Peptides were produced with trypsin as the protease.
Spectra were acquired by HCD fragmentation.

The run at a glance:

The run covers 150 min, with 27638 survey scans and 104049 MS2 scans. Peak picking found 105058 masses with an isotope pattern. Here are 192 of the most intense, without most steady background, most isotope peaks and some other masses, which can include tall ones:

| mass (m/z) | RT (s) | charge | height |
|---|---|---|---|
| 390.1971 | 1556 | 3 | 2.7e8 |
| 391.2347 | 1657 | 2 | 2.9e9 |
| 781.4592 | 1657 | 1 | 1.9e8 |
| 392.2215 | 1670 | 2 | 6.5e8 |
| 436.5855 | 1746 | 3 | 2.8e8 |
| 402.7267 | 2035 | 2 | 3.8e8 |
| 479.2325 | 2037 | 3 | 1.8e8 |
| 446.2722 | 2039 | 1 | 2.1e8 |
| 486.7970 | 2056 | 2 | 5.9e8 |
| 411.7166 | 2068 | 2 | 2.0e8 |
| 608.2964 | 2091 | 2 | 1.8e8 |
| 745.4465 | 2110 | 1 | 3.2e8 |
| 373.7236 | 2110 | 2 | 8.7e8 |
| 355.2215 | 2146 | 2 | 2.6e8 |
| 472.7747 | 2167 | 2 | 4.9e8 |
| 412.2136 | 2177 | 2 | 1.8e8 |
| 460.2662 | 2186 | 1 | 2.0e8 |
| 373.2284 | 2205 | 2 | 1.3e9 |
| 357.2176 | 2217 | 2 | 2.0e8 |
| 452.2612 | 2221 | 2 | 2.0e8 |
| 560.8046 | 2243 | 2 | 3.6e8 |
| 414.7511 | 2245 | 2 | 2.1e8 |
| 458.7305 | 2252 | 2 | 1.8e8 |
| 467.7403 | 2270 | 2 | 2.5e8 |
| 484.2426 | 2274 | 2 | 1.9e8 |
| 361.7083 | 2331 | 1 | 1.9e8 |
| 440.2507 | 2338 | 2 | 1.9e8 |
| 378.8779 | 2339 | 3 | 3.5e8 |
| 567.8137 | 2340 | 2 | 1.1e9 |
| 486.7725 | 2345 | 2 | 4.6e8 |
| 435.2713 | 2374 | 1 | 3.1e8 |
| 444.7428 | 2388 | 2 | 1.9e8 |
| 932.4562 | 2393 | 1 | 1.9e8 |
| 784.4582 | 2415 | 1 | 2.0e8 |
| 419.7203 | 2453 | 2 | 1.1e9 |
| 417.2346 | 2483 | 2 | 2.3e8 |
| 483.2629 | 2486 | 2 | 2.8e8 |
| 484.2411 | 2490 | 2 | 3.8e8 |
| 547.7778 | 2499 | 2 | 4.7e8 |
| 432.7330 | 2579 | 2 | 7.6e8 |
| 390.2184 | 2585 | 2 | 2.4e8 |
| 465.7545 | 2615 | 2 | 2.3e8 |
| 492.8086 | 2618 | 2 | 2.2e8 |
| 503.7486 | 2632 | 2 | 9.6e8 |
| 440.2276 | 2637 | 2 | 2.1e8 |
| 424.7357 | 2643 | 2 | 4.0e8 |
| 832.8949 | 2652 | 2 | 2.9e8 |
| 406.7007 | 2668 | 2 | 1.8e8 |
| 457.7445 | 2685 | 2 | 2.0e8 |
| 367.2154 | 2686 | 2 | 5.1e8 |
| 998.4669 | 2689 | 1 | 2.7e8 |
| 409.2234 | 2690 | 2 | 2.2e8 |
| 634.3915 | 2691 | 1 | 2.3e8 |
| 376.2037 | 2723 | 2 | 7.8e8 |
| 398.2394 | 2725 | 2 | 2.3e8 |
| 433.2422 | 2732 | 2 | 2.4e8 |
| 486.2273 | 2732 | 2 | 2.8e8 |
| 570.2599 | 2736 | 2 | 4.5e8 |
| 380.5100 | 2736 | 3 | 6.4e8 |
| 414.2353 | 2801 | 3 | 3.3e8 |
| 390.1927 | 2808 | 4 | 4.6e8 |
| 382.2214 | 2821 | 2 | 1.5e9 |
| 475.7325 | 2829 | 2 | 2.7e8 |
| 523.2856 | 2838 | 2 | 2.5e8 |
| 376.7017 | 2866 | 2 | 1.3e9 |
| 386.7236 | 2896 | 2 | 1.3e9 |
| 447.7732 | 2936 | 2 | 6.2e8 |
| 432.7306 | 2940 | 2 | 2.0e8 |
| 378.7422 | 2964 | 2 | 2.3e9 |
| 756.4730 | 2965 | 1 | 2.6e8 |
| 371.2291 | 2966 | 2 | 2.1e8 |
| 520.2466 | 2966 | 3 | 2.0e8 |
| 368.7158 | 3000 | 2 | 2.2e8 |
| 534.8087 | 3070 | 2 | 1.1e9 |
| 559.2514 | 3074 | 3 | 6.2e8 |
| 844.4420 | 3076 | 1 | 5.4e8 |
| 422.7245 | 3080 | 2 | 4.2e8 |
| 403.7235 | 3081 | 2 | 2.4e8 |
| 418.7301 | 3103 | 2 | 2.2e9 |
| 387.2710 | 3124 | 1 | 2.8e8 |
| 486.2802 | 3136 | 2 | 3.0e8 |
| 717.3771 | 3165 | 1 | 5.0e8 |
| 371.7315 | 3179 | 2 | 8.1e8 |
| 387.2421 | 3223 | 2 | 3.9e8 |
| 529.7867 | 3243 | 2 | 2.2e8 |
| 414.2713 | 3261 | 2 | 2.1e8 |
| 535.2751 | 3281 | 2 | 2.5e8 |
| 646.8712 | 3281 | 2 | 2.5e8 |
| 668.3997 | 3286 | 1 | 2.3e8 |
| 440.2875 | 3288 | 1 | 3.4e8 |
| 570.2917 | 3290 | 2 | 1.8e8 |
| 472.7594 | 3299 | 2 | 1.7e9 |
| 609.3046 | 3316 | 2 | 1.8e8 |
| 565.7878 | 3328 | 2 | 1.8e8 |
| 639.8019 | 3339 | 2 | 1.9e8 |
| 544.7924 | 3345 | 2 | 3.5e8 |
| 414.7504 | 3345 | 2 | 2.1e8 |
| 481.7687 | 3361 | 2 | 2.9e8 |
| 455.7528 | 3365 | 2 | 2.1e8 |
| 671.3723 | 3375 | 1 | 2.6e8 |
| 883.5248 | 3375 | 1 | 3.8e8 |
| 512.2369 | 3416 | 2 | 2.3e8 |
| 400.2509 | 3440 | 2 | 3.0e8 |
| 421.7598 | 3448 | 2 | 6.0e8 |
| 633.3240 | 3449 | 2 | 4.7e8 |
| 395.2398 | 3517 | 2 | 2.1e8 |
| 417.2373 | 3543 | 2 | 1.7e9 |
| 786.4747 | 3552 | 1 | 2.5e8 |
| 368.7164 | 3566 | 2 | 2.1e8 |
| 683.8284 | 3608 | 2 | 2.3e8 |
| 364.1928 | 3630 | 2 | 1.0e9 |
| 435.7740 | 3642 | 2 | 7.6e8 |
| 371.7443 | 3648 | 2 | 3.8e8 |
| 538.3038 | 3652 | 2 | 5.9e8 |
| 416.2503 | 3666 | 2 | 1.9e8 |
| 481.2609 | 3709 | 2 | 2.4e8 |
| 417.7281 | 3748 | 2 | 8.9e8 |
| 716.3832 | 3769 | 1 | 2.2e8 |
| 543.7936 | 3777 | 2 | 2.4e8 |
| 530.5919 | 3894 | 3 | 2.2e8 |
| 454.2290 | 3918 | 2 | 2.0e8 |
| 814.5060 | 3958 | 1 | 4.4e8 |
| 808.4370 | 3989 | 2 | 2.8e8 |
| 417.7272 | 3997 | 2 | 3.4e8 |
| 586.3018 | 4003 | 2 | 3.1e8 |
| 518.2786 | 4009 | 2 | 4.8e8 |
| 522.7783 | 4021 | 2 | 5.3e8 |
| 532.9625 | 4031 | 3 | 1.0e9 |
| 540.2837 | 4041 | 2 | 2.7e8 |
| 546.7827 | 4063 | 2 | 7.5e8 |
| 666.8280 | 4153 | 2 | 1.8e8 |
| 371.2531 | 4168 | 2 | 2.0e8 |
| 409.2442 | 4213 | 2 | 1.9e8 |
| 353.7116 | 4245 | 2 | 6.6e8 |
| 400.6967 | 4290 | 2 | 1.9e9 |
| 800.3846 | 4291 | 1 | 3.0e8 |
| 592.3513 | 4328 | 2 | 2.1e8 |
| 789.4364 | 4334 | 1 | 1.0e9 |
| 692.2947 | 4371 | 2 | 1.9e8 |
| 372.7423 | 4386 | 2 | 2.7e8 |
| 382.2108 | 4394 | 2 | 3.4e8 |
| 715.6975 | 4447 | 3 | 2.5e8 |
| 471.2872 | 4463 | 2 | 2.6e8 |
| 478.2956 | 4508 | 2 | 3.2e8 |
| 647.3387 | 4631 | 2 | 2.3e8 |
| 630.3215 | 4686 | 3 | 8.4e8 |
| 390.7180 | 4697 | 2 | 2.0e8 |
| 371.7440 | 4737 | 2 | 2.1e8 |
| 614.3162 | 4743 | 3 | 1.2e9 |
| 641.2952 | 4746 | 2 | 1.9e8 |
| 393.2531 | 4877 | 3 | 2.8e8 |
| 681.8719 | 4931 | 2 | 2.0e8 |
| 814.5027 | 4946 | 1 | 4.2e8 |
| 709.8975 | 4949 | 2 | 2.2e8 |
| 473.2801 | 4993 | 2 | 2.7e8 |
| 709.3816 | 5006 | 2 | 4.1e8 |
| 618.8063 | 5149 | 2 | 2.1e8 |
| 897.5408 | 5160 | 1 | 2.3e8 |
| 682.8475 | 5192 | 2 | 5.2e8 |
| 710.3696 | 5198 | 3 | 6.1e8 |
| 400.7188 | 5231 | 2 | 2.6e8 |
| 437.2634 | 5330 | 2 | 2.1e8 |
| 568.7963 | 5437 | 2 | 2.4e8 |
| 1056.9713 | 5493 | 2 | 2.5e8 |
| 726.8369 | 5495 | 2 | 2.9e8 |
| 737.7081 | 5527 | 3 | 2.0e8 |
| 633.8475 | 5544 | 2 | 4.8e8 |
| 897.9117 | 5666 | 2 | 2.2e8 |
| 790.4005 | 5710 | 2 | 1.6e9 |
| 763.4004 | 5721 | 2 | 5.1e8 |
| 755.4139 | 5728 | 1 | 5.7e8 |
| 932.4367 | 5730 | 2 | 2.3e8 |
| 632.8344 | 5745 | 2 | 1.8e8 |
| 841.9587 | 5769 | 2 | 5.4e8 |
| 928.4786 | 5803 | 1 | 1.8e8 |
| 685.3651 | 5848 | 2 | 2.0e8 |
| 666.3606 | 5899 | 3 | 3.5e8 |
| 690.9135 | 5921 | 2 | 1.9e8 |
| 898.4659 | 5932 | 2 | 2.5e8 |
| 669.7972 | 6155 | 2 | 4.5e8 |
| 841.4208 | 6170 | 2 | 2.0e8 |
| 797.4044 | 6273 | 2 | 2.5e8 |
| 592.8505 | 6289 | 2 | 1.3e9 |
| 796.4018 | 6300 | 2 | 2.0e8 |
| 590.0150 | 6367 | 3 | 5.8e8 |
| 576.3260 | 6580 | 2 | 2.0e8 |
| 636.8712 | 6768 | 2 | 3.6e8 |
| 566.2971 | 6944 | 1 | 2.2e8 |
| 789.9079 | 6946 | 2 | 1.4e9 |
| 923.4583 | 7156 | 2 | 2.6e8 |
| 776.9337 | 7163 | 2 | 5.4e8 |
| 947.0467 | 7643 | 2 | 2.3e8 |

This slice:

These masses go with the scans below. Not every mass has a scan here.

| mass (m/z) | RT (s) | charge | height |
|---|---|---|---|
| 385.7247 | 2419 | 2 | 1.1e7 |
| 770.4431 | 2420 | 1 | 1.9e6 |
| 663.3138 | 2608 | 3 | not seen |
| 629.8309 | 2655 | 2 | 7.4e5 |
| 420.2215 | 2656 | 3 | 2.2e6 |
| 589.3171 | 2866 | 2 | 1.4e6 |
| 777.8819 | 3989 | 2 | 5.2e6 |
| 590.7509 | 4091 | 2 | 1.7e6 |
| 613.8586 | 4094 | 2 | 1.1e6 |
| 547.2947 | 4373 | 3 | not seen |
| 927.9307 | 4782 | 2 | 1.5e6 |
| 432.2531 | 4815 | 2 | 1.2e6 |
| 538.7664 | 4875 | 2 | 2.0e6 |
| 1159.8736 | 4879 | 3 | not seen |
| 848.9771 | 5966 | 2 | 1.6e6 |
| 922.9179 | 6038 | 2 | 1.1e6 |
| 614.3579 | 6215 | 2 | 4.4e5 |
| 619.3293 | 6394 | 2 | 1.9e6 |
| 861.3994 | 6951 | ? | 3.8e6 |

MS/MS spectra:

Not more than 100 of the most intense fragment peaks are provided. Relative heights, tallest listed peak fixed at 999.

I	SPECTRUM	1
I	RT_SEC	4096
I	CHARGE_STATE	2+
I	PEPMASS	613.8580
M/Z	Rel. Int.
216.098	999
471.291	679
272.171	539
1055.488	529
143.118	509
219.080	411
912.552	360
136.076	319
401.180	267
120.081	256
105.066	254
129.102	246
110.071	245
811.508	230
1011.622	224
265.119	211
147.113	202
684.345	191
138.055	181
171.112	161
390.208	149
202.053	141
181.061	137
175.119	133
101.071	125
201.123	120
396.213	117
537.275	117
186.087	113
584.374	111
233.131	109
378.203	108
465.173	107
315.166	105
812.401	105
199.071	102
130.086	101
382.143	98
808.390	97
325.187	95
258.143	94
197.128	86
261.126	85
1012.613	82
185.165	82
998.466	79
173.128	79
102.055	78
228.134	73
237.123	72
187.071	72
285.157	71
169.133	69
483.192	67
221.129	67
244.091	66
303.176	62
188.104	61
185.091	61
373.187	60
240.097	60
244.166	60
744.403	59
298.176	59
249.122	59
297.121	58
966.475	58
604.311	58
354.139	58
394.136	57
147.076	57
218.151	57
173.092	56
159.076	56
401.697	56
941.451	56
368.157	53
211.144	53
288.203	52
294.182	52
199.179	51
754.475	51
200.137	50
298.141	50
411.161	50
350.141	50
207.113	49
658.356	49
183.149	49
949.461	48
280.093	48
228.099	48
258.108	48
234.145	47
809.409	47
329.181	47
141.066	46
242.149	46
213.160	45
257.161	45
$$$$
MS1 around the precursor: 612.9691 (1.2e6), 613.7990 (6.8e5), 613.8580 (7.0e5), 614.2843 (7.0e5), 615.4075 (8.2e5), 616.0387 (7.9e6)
Ranking: {"SQVTGGILPVQK": "99%"}
Assignments:
mz,ion
216.10,b2
471.29,y4
912.55,y9
129.10,y1-H2O
811.51,y8
1011.62,y10
147.11,y1
101.07,imm(Q)
584.37,y5
315.17,b3
199.07,b2-NH3
130.09,y1-NH3
325.19,int. PVQ
258.14,y2-NH3
228.13,int. GGI
188.10,a2
754.48,y7
298.14,b3-NH3
329.18,int. QVT
257.16,y2-H2O

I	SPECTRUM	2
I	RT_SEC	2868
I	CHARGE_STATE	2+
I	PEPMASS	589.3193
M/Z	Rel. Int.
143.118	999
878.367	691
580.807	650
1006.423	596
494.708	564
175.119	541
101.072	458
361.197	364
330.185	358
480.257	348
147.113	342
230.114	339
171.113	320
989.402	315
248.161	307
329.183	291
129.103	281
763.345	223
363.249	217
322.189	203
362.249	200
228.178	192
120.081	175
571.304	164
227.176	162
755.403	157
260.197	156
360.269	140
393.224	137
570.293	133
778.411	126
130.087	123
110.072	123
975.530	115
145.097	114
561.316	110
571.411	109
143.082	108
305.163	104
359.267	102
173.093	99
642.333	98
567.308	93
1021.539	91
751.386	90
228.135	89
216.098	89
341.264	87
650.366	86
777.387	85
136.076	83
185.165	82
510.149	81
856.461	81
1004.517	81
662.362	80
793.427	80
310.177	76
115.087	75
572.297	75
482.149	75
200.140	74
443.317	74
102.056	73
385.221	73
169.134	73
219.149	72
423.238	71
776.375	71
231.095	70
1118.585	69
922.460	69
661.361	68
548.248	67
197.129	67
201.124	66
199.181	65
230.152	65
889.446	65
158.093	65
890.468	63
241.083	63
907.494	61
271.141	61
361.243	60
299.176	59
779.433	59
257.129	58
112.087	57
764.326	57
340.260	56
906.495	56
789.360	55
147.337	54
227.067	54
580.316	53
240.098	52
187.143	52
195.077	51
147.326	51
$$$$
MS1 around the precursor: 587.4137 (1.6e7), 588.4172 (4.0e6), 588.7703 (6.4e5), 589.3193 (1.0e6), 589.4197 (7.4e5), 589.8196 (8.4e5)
Ranking: {"RVEQIETFR": "99%"}
Assignments:
mz,ion
580.81,precursor-NH3++
175.12,y1
101.07,imm(Q)
322.19,y2
228.18,a2
120.08,imm(F)
755.40,b6
305.16,y2-NH3
1021.54,y8
856.46,b7
1004.52,y8-NH3
793.43,y6
102.06,imm(E)
385.22,b3
423.24,y3
922.46,y7
158.09,y1-NH3
112.09,imm(R-NH3)
580.32,precursor-H2O++

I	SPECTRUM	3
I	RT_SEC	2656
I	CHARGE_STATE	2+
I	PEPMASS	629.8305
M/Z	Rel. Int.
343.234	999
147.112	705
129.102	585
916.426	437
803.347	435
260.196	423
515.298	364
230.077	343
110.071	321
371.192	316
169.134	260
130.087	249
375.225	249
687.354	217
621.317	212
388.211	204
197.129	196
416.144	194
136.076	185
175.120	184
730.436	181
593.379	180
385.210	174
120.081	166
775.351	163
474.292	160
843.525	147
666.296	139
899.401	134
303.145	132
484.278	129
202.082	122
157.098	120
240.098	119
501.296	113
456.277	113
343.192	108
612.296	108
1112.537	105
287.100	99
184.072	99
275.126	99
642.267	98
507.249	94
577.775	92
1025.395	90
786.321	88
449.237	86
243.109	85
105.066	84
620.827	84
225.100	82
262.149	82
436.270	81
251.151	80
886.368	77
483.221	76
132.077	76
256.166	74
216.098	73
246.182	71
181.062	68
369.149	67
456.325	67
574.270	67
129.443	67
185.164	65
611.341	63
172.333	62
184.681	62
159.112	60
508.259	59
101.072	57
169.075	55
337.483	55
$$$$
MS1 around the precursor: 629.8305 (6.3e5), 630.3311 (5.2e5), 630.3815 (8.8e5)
Ranking: {"NDGEIHHIPVK": "99%"}
Assignments:
mz,ion
343.23,y3
147.11,y1
129.10,y1-H2O
916.43,b8
803.35,b7
515.30,y9++
230.08,b2
110.07,imm(H)
169.13,int. PV-CO
130.09,y1-NH3
621.32,precursor-NH3++
388.21,int. IHH
197.13,int. PV
416.14,b4
730.44,y6
593.38,y5
775.35,a7
843.53,y7
666.30,b6
899.40,b8-NH3
202.08,a2
501.30,int. IHHI
1112.54,b10
287.10,b3
275.13,int. HH
507.25,b9++
786.32,b7-NH3
620.83,precursor-H2O++
251.15,int. IH
246.18,y2
456.33,y4

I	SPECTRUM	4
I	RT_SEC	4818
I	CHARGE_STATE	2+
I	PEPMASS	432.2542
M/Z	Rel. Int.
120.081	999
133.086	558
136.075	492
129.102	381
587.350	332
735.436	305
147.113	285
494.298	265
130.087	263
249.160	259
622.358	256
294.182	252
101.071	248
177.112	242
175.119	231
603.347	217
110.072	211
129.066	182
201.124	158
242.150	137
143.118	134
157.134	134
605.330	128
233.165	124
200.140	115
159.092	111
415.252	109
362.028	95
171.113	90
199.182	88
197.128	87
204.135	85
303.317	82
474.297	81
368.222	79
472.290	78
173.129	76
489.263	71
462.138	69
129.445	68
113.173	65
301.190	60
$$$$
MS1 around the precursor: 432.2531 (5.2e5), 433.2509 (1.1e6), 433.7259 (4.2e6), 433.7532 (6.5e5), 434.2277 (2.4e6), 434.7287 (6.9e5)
Ranking: {"GALQSLFK": "98%"}
Assignments:
mz,ion
120.08,imm(F)
129.10,y1-H2O
735.44,y6
147.11,y1
494.30,y4
130.09,y1-NH3
622.36,y5
294.18,y2
101.07,a2
129.07,b2
201.12,int. SL
242.15,b3
605.33,y5-NH3
368.22,y6++
173.13,int. SL-CO

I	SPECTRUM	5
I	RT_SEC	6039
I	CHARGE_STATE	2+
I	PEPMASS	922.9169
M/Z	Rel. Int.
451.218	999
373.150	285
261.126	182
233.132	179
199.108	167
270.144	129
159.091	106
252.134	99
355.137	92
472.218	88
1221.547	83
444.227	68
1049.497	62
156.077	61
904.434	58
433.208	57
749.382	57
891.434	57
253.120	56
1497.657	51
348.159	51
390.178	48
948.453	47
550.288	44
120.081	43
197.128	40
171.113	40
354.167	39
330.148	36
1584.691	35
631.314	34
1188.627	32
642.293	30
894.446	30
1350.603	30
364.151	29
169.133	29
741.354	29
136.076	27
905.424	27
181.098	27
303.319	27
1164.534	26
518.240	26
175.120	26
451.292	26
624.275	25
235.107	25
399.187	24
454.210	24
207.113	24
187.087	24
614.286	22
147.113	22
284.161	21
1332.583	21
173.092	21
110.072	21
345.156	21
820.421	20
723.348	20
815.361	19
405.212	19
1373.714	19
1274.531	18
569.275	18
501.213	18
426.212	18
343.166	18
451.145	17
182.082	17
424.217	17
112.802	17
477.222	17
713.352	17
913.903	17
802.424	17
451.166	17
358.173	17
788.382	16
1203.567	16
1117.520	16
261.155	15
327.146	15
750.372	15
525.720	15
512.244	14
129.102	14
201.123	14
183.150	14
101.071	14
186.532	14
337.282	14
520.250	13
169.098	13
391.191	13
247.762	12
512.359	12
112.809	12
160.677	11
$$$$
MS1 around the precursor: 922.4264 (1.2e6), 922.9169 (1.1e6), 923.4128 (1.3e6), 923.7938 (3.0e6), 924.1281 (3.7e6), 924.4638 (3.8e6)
Ranking: {"M(ox)LSFEGDTGPYLQYAH": "99%"}
Assignments:
mz,ion
261.13,b2
233.13,a2
1221.55,y11
1049.50,y9
156.08,y1
891.43,y7
1497.66,y13
348.16,b3
390.18,y3
948.45,y8
120.08,imm(F)
197.13,b2-CH4SO
330.15,b3-H2O
1584.69,y14
631.31,y5
1350.60,y12
364.15,int. SFE
136.08,imm(Y)
1164.53,y10
518.24,y4
624.28,b5
614.29,y5-NH3
284.16,b3-CH4SO
1332.58,y12-H2O
110.07,imm(H)
405.21,int. YLQ
501.21,y4-NH3
477.22,b4-H2O
913.90,precursor-H2O++
101.07,imm(Q)

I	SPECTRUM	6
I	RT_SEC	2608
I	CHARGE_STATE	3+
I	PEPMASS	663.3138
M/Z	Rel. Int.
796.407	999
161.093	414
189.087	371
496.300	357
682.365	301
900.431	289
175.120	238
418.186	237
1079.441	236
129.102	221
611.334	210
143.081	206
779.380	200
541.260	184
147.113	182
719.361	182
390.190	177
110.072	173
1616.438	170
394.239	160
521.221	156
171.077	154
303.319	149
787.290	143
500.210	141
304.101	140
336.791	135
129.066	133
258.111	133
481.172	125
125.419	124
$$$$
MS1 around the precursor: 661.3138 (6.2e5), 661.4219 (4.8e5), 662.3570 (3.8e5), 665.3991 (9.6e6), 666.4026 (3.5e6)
Ranking: {"TSSTSSHYNNINADLHAR": "90%"}
Assignments:
mz,ion
796.41,y7
161.09,a2
189.09,b2
496.30,y4
682.37,y6
900.43,y16++
175.12,y1
1079.44,b10
611.33,y5
779.38,y7-NH3
719.36,y12++
390.19,y7-NH3++
110.07,imm(H)
171.08,b2-H2O
258.11,b3-H2O

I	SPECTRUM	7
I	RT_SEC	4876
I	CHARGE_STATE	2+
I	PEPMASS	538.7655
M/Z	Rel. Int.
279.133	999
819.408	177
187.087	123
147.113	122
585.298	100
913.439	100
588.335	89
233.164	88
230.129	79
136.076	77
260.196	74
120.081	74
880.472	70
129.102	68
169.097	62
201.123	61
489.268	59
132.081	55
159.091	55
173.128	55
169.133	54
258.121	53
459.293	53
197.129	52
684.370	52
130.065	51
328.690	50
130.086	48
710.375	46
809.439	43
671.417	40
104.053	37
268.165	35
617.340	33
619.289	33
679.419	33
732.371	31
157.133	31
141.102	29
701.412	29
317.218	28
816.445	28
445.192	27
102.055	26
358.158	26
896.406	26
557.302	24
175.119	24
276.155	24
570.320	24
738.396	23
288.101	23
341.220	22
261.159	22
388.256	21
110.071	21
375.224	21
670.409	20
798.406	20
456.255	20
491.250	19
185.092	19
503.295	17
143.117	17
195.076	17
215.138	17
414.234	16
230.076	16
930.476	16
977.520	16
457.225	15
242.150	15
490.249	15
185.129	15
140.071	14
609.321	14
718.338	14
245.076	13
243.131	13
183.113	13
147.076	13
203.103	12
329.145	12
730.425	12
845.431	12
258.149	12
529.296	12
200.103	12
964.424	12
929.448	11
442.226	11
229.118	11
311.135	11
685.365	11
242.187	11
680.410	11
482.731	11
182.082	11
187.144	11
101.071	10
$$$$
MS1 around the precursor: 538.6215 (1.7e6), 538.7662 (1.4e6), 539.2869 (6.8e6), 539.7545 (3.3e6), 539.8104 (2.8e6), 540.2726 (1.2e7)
Ranking: {"AWSLEDVEK": "99%"}
Assignments:
mz,ion
819.41,y7
147.11,y1
230.13,a2
129.10,y1-H2O
159.09,imm(W)
258.12,b2
130.09,y1-NH3
619.29,y5
732.37,y6
102.06,imm(E)
276.16,y2
375.22,y3
490.25,y4
258.15,y2-H2O

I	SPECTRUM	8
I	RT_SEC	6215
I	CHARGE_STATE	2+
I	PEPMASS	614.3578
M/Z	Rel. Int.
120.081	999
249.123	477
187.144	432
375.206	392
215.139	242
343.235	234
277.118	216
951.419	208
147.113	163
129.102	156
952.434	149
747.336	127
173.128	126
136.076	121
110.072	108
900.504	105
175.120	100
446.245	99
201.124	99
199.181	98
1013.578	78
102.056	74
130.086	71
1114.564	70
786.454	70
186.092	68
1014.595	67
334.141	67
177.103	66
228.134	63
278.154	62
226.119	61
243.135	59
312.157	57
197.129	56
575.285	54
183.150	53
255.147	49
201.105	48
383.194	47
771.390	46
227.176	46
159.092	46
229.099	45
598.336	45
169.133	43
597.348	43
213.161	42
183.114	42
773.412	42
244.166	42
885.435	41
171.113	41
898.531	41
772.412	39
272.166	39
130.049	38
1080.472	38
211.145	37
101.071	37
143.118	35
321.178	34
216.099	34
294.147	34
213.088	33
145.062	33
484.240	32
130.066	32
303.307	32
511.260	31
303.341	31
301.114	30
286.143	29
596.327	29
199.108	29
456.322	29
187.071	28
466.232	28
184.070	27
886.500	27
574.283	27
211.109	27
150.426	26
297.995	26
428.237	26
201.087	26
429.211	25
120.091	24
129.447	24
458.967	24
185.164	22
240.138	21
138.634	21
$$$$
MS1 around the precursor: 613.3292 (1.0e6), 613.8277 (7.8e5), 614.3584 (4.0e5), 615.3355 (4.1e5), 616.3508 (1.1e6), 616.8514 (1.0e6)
Ranking: {"TLLNSGWLPVK": "99%"}
Assignments:
mz,ion
187.14,a2
215.14,b2
343.24,y3
147.11,y1
129.10,y1-H2O
900.50,y8
1013.58,y9
130.09,y1-NH3
786.45,y7
197.13,b2-H2O
159.09,imm(W)
772.41,b7
456.32,y4

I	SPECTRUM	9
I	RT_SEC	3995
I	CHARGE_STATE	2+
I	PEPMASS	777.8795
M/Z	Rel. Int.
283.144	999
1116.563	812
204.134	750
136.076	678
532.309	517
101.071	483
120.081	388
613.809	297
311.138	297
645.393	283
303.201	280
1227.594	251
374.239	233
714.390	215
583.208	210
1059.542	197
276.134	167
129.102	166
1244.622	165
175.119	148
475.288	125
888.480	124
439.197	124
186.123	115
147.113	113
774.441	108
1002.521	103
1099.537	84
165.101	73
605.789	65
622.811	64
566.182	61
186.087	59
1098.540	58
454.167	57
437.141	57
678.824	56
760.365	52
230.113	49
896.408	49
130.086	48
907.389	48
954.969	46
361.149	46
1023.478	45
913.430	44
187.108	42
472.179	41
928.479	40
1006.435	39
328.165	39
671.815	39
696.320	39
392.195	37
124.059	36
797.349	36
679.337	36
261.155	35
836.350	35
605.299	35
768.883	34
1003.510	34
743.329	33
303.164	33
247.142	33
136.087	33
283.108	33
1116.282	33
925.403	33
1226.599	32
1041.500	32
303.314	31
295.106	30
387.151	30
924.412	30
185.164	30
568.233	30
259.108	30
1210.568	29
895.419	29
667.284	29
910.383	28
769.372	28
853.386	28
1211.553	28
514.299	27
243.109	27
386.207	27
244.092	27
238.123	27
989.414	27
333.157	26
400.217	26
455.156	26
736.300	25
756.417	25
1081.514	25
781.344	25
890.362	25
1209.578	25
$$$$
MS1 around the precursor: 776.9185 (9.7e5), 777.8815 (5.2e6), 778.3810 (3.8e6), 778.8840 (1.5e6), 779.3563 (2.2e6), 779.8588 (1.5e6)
Ranking: {"YFQGGNNELGTAVGK": "99%"}
Assignments:
mz,ion
283.14,a2
1116.56,y12
204.13,y2
136.08,imm(Y)
532.31,y6
101.07,imm(Q)
120.08,imm(F)
613.81,y13-H2O++
311.14,b2
645.39,y7
303.20,y3
1227.59,y13-NH3
374.24,y4
1059.54,y11
276.13,int. FQ
129.10,y1-H2O
1244.62,y13
475.29,y5
888.48,y9
439.20,b3
186.12,y2-H2O
147.11,y1
774.44,y8
1002.52,y10
1099.54,y12-NH3
622.81,y13++
186.09,int. QG
230.11,int. GTA
130.09,y1-NH3
187.11,y2-NH3
1006.44,b9-NH3
667.28,b6
769.37,precursor-NH3++
514.30,y6-H2O
243.11,int. QGG
244.09,int. NE
333.16,int. FQG

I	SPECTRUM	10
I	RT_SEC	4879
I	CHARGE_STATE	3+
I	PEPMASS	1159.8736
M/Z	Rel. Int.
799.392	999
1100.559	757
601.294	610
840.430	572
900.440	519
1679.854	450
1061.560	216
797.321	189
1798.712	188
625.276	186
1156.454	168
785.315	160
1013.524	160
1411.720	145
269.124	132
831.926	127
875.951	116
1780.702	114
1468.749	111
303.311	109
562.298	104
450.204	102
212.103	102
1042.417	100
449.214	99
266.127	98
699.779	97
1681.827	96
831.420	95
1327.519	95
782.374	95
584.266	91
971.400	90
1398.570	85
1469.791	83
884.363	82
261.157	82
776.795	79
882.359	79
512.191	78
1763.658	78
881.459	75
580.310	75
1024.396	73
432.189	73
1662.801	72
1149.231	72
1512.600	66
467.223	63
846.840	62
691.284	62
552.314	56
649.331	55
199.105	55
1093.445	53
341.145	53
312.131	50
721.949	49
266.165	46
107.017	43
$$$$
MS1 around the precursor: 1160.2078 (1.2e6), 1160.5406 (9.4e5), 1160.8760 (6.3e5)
Ranking: {"HQMDLGDSSANGNANGASAPNGPTISLTPTPNENK": "99%"}
Assignments:
mz,ion
799.39,y7
1100.56,y10
601.29,y5
840.43,y16++
900.44,y8
1679.85,y16
797.32,b7
1798.71,b19
625.28,b5
1156.45,b11
785.32,b16++
1013.52,y9
1411.72,y13
269.12,int. PNG
831.93,y16-NH3++
875.95,y17++
1780.70,b19-H2O
1468.75,y14
212.10,int. PN
1042.42,b10
266.13,b2
699.78,b14++
831.42,y16-H2O++
1327.52,b13
782.37,y7-NH3
584.27,y5-NH3
971.40,b9
1398.57,b14
884.36,b8
261.16,y2
776.80,b16-NH3++
512.19,b4
580.31,int. PNGPTI
1024.40,b10-H2O
1662.80,y16-NH3
1512.60,b15
467.22,int. PNGPT
691.28,b14-NH3++
649.33,y12-NH3++
199.11,int. PT
341.15,int. PNE

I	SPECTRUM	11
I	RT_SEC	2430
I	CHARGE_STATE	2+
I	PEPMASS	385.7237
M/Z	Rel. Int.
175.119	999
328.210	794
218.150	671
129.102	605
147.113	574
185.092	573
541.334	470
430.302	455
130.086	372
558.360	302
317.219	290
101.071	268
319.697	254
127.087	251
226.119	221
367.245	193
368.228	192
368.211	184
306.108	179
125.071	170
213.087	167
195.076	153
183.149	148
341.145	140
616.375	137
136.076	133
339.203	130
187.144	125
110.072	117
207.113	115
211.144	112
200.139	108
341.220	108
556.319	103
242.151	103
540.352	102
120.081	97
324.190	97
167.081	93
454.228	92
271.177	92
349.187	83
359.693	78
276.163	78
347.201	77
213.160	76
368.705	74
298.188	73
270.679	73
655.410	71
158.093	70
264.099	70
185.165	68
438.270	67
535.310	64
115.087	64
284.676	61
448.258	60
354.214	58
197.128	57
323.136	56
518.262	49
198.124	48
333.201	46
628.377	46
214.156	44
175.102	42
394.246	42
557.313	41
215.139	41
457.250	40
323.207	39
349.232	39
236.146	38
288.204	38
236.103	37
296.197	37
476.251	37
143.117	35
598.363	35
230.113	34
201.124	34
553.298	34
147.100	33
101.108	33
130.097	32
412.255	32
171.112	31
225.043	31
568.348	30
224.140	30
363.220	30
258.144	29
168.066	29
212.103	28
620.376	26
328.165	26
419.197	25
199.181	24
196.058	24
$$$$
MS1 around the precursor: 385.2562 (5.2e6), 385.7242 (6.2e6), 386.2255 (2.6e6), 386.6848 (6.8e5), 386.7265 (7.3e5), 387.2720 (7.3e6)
Ranking: {"DPQLVAK": "99%"}
Assignments:
mz,ion
328.21,y6++
218.15,y2
129.10,y1-H2O
147.11,y1
185.09,a2
541.33,y5-NH3
430.30,y4
130.09,y1-NH3
558.36,y5
317.22,y3
101.07,imm(Q)
319.70,y6-NH3++
226.12,int. PQ
213.09,b2
195.08,b2-H2O
341.15,b3
339.20,int. PQL
200.14,y2-H2O
341.22,int. QLV
242.15,int. QL
454.23,b4
213.16,int. LV
655.41,y6
185.17,int. LV-CO
438.27,int. PQLV
323.14,b3-H2O
198.12,int. PQ-CO
214.16,int. QL-CO
143.12,int. VA-CO
201.12,y2-NH3
553.30,b5
101.11,imm(K)
412.26,int. QLVA
171.11,int. VA

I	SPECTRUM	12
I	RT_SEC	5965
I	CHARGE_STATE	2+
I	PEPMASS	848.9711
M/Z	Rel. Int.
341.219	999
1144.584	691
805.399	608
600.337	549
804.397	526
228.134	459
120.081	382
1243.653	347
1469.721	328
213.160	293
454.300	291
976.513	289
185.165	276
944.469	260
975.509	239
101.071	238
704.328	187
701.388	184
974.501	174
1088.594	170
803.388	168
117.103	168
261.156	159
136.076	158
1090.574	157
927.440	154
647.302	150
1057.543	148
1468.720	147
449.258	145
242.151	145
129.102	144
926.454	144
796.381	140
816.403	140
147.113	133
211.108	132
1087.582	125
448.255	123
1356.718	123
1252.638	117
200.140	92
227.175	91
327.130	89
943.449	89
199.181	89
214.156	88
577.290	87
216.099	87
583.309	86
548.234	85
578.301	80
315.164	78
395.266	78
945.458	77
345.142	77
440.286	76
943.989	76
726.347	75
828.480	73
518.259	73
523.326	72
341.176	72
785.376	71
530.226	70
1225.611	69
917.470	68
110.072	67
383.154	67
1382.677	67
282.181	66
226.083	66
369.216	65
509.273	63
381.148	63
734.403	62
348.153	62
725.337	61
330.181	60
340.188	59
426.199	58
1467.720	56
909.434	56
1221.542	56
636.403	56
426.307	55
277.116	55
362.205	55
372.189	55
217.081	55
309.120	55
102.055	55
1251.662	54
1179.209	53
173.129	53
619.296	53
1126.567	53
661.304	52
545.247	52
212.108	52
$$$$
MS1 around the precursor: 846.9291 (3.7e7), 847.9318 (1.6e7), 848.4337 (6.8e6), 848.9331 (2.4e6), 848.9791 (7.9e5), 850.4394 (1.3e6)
Ranking: {"IVQLVSIQDTPLENK": "90%"}
Assignments:
mz,ion
341.22,b3
1144.58,y10
600.34,y5
1243.65,y11
213.16,b2
454.30,b4
185.17,a2
944.47,y8
101.07,imm(Q)
701.39,y6
261.16,y2
927.44,y8-NH3
1057.54,y9
129.10,y1-H2O
926.45,y8-H2O
816.40,y7
147.11,y1
327.13,int. QDT-H2O
583.31,y5-NH3
345.14,int. QDT
440.29,int. VQLV
340.19,int. PLE
426.31,a4
372.19,y3-H2O
102.06,imm(E)
1126.57,y10-H2O

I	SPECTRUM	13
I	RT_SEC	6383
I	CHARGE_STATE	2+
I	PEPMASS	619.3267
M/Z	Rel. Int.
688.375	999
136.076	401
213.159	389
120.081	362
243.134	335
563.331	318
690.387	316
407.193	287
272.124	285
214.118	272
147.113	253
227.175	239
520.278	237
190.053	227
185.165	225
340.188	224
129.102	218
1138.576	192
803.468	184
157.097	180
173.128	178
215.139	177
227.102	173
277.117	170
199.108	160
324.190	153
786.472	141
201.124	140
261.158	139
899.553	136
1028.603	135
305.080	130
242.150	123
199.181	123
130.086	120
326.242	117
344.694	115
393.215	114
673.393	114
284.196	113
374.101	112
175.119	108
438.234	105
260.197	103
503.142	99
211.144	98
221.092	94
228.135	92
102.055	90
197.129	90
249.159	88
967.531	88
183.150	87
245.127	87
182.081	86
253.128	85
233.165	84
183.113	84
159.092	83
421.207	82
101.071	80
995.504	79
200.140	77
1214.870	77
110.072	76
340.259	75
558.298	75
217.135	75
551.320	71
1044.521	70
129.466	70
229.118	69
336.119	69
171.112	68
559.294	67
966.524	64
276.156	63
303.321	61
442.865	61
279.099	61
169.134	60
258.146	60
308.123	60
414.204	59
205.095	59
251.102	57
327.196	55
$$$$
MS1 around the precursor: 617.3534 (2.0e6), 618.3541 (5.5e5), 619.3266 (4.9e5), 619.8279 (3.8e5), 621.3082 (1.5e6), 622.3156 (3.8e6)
Ranking: {"VGDYLGILMEK": "99%"}
Assignments:
mz,ion
136.08,imm(Y)
690.39,y6
407.19,y3
272.12,b3
147.11,y1
520.28,y4
129.10,a2
1138.58,y10
803.47,y7
157.10,b2
130.09,y1-NH3
284.20,int. LGI
102.06,imm(E)
336.12,int. GDY
966.52,y8
276.16,y2
258.15,y2-H2O

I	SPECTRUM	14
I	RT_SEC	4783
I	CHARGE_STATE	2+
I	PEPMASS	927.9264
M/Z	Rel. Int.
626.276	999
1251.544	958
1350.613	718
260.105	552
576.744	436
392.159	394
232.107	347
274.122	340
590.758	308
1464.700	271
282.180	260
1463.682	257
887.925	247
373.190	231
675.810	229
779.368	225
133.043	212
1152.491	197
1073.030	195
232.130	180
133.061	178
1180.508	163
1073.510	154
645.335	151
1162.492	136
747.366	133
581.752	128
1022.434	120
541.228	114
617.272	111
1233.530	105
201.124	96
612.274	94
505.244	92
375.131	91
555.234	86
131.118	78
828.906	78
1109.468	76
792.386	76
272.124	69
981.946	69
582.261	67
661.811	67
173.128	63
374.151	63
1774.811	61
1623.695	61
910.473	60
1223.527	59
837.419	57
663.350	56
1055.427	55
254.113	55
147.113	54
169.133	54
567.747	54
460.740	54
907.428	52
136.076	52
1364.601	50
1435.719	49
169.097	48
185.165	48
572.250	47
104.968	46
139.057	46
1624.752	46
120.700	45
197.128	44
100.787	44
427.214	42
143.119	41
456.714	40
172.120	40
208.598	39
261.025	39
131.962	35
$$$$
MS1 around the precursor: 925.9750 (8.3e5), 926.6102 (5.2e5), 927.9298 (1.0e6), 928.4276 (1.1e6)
Ranking: {"VPTVEHEDDSAAVIC(cam)VN": "99%"}
Assignments:
mz,ion
626.28,b12++
1251.54,b12
1350.61,b13
260.11,int. C(cam)V
392.16,y3
274.12,int. IC(cam)
590.76,b11++
1463.68,b14
373.19,int. VIC(cam)
675.81,b13++
133.04,imm(C(cam))
232.13,y2
133.06,y1
1180.51,b11
645.34,b6-H2O
1162.49,b11-H2O
581.75,b11-H2O++
1022.43,b9
617.27,b12-H2O++
1233.53,b12-H2O
201.12,int. TV
505.24,y4
375.13,y3-NH3
555.23,b10++
1109.47,b10
792.39,b7
173.13,int. TV-CO
374.15,y3-H2O
663.35,b6
169.13,a2
197.13,b2
427.21,int. PTVE

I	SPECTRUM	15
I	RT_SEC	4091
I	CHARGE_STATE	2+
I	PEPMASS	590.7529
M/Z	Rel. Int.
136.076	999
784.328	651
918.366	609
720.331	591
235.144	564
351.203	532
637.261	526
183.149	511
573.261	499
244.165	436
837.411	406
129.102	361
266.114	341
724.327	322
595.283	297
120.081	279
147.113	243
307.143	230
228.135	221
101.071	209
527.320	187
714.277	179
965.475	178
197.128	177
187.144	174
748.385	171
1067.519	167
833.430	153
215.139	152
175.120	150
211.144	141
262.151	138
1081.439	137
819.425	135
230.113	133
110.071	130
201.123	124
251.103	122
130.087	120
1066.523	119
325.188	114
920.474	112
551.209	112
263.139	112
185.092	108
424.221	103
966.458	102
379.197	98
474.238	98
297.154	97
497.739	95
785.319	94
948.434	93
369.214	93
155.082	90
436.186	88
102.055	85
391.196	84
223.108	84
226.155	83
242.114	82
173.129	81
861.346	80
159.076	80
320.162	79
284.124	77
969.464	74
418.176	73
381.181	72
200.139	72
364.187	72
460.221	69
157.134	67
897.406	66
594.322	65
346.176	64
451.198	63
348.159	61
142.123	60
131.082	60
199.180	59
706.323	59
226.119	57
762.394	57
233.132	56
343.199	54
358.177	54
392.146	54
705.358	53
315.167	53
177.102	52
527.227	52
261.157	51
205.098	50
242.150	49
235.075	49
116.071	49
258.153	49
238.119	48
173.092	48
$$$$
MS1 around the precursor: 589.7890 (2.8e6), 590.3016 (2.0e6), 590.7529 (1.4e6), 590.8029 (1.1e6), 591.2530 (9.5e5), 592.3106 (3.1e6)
Ranking: {"VYGFYDEC(cam)K": "99%"}
Assignments:
mz,ion
136.08,imm(Y)
918.37,y7
235.14,a2
129.10,y1-H2O
120.08,imm(F)
147.11,y1
307.14,y2
714.28,y5
1081.44,y8
130.09,y1-NH3
551.21,y4
263.14,b2
436.19,y3
102.06,imm(E)
861.35,y6
320.16,b3
418.18,y3-H2O

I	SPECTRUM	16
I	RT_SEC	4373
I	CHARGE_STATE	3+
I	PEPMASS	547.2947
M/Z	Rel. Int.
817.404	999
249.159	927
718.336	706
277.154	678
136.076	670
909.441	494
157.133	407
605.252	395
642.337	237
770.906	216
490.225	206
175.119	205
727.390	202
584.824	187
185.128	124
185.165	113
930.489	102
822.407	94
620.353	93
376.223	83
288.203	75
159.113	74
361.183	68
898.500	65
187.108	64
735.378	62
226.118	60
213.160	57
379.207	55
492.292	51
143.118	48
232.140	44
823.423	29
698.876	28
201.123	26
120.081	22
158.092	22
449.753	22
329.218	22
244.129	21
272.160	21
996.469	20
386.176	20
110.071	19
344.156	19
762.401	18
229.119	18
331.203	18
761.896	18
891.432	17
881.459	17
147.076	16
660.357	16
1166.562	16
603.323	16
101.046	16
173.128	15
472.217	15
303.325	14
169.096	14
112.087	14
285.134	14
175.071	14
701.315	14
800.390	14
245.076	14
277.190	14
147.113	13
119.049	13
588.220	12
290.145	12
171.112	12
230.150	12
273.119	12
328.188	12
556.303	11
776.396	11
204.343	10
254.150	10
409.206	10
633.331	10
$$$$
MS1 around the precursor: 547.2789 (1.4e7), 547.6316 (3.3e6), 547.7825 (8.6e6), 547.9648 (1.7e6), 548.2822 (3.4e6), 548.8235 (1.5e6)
Ranking: {"VSGIDGGRPPSLSELR": "99%"}
Assignments:
mz,ion
642.34,y12++
770.91,y15++
175.12,y1
727.39,y14++
584.82,y11++
822.41,b9-NH3
288.20,y2
159.11,a2
898.50,y8
187.11,b2
226.12,b3-H2O
698.88,y13++
158.09,y1-NH3
449.75,y8++
244.13,b3
762.40,y15-H2O++ 13C
761.90,y15-H2O++
603.32,b13-H2O++
169.10,b2-H2O
112.09,imm(R-NH3)
633.33,y12-H2O++

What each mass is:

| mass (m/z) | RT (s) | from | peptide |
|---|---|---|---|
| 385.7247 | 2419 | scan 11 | DPQLVAK |
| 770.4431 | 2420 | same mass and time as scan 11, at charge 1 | DPQLVAK |
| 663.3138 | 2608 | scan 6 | TSSTSSHYNNINADLHAR |
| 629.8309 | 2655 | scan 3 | NDGEIHHIPVK |
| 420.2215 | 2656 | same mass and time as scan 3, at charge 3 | NDGEIHHIPVK |
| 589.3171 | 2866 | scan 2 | RVEQIETFR |
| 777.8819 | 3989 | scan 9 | YFQGGNNELGTAVGK |
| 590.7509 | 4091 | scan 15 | VYGFYDEC(cam)K |
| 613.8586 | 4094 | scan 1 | SQVTGGILPVQK |
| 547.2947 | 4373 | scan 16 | VSGIDGGRPPSLSELR |
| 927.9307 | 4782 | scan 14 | VPTVEHEDDSAAVIC(cam)VN |
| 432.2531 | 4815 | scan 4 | GALQSLFK |
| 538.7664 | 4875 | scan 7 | AWSLEDVEK |
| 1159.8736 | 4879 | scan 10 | HQMDLGDSSANGNANGASAPNGPTISLTPTPNENK |
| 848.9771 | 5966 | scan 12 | IVQLVSIQDTPLENK |
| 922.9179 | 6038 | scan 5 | M(ox)LSFEGDTGPYLQYAH |
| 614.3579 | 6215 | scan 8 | TLLNSGWLPVK |
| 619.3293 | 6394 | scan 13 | VGDYLGILMEK |
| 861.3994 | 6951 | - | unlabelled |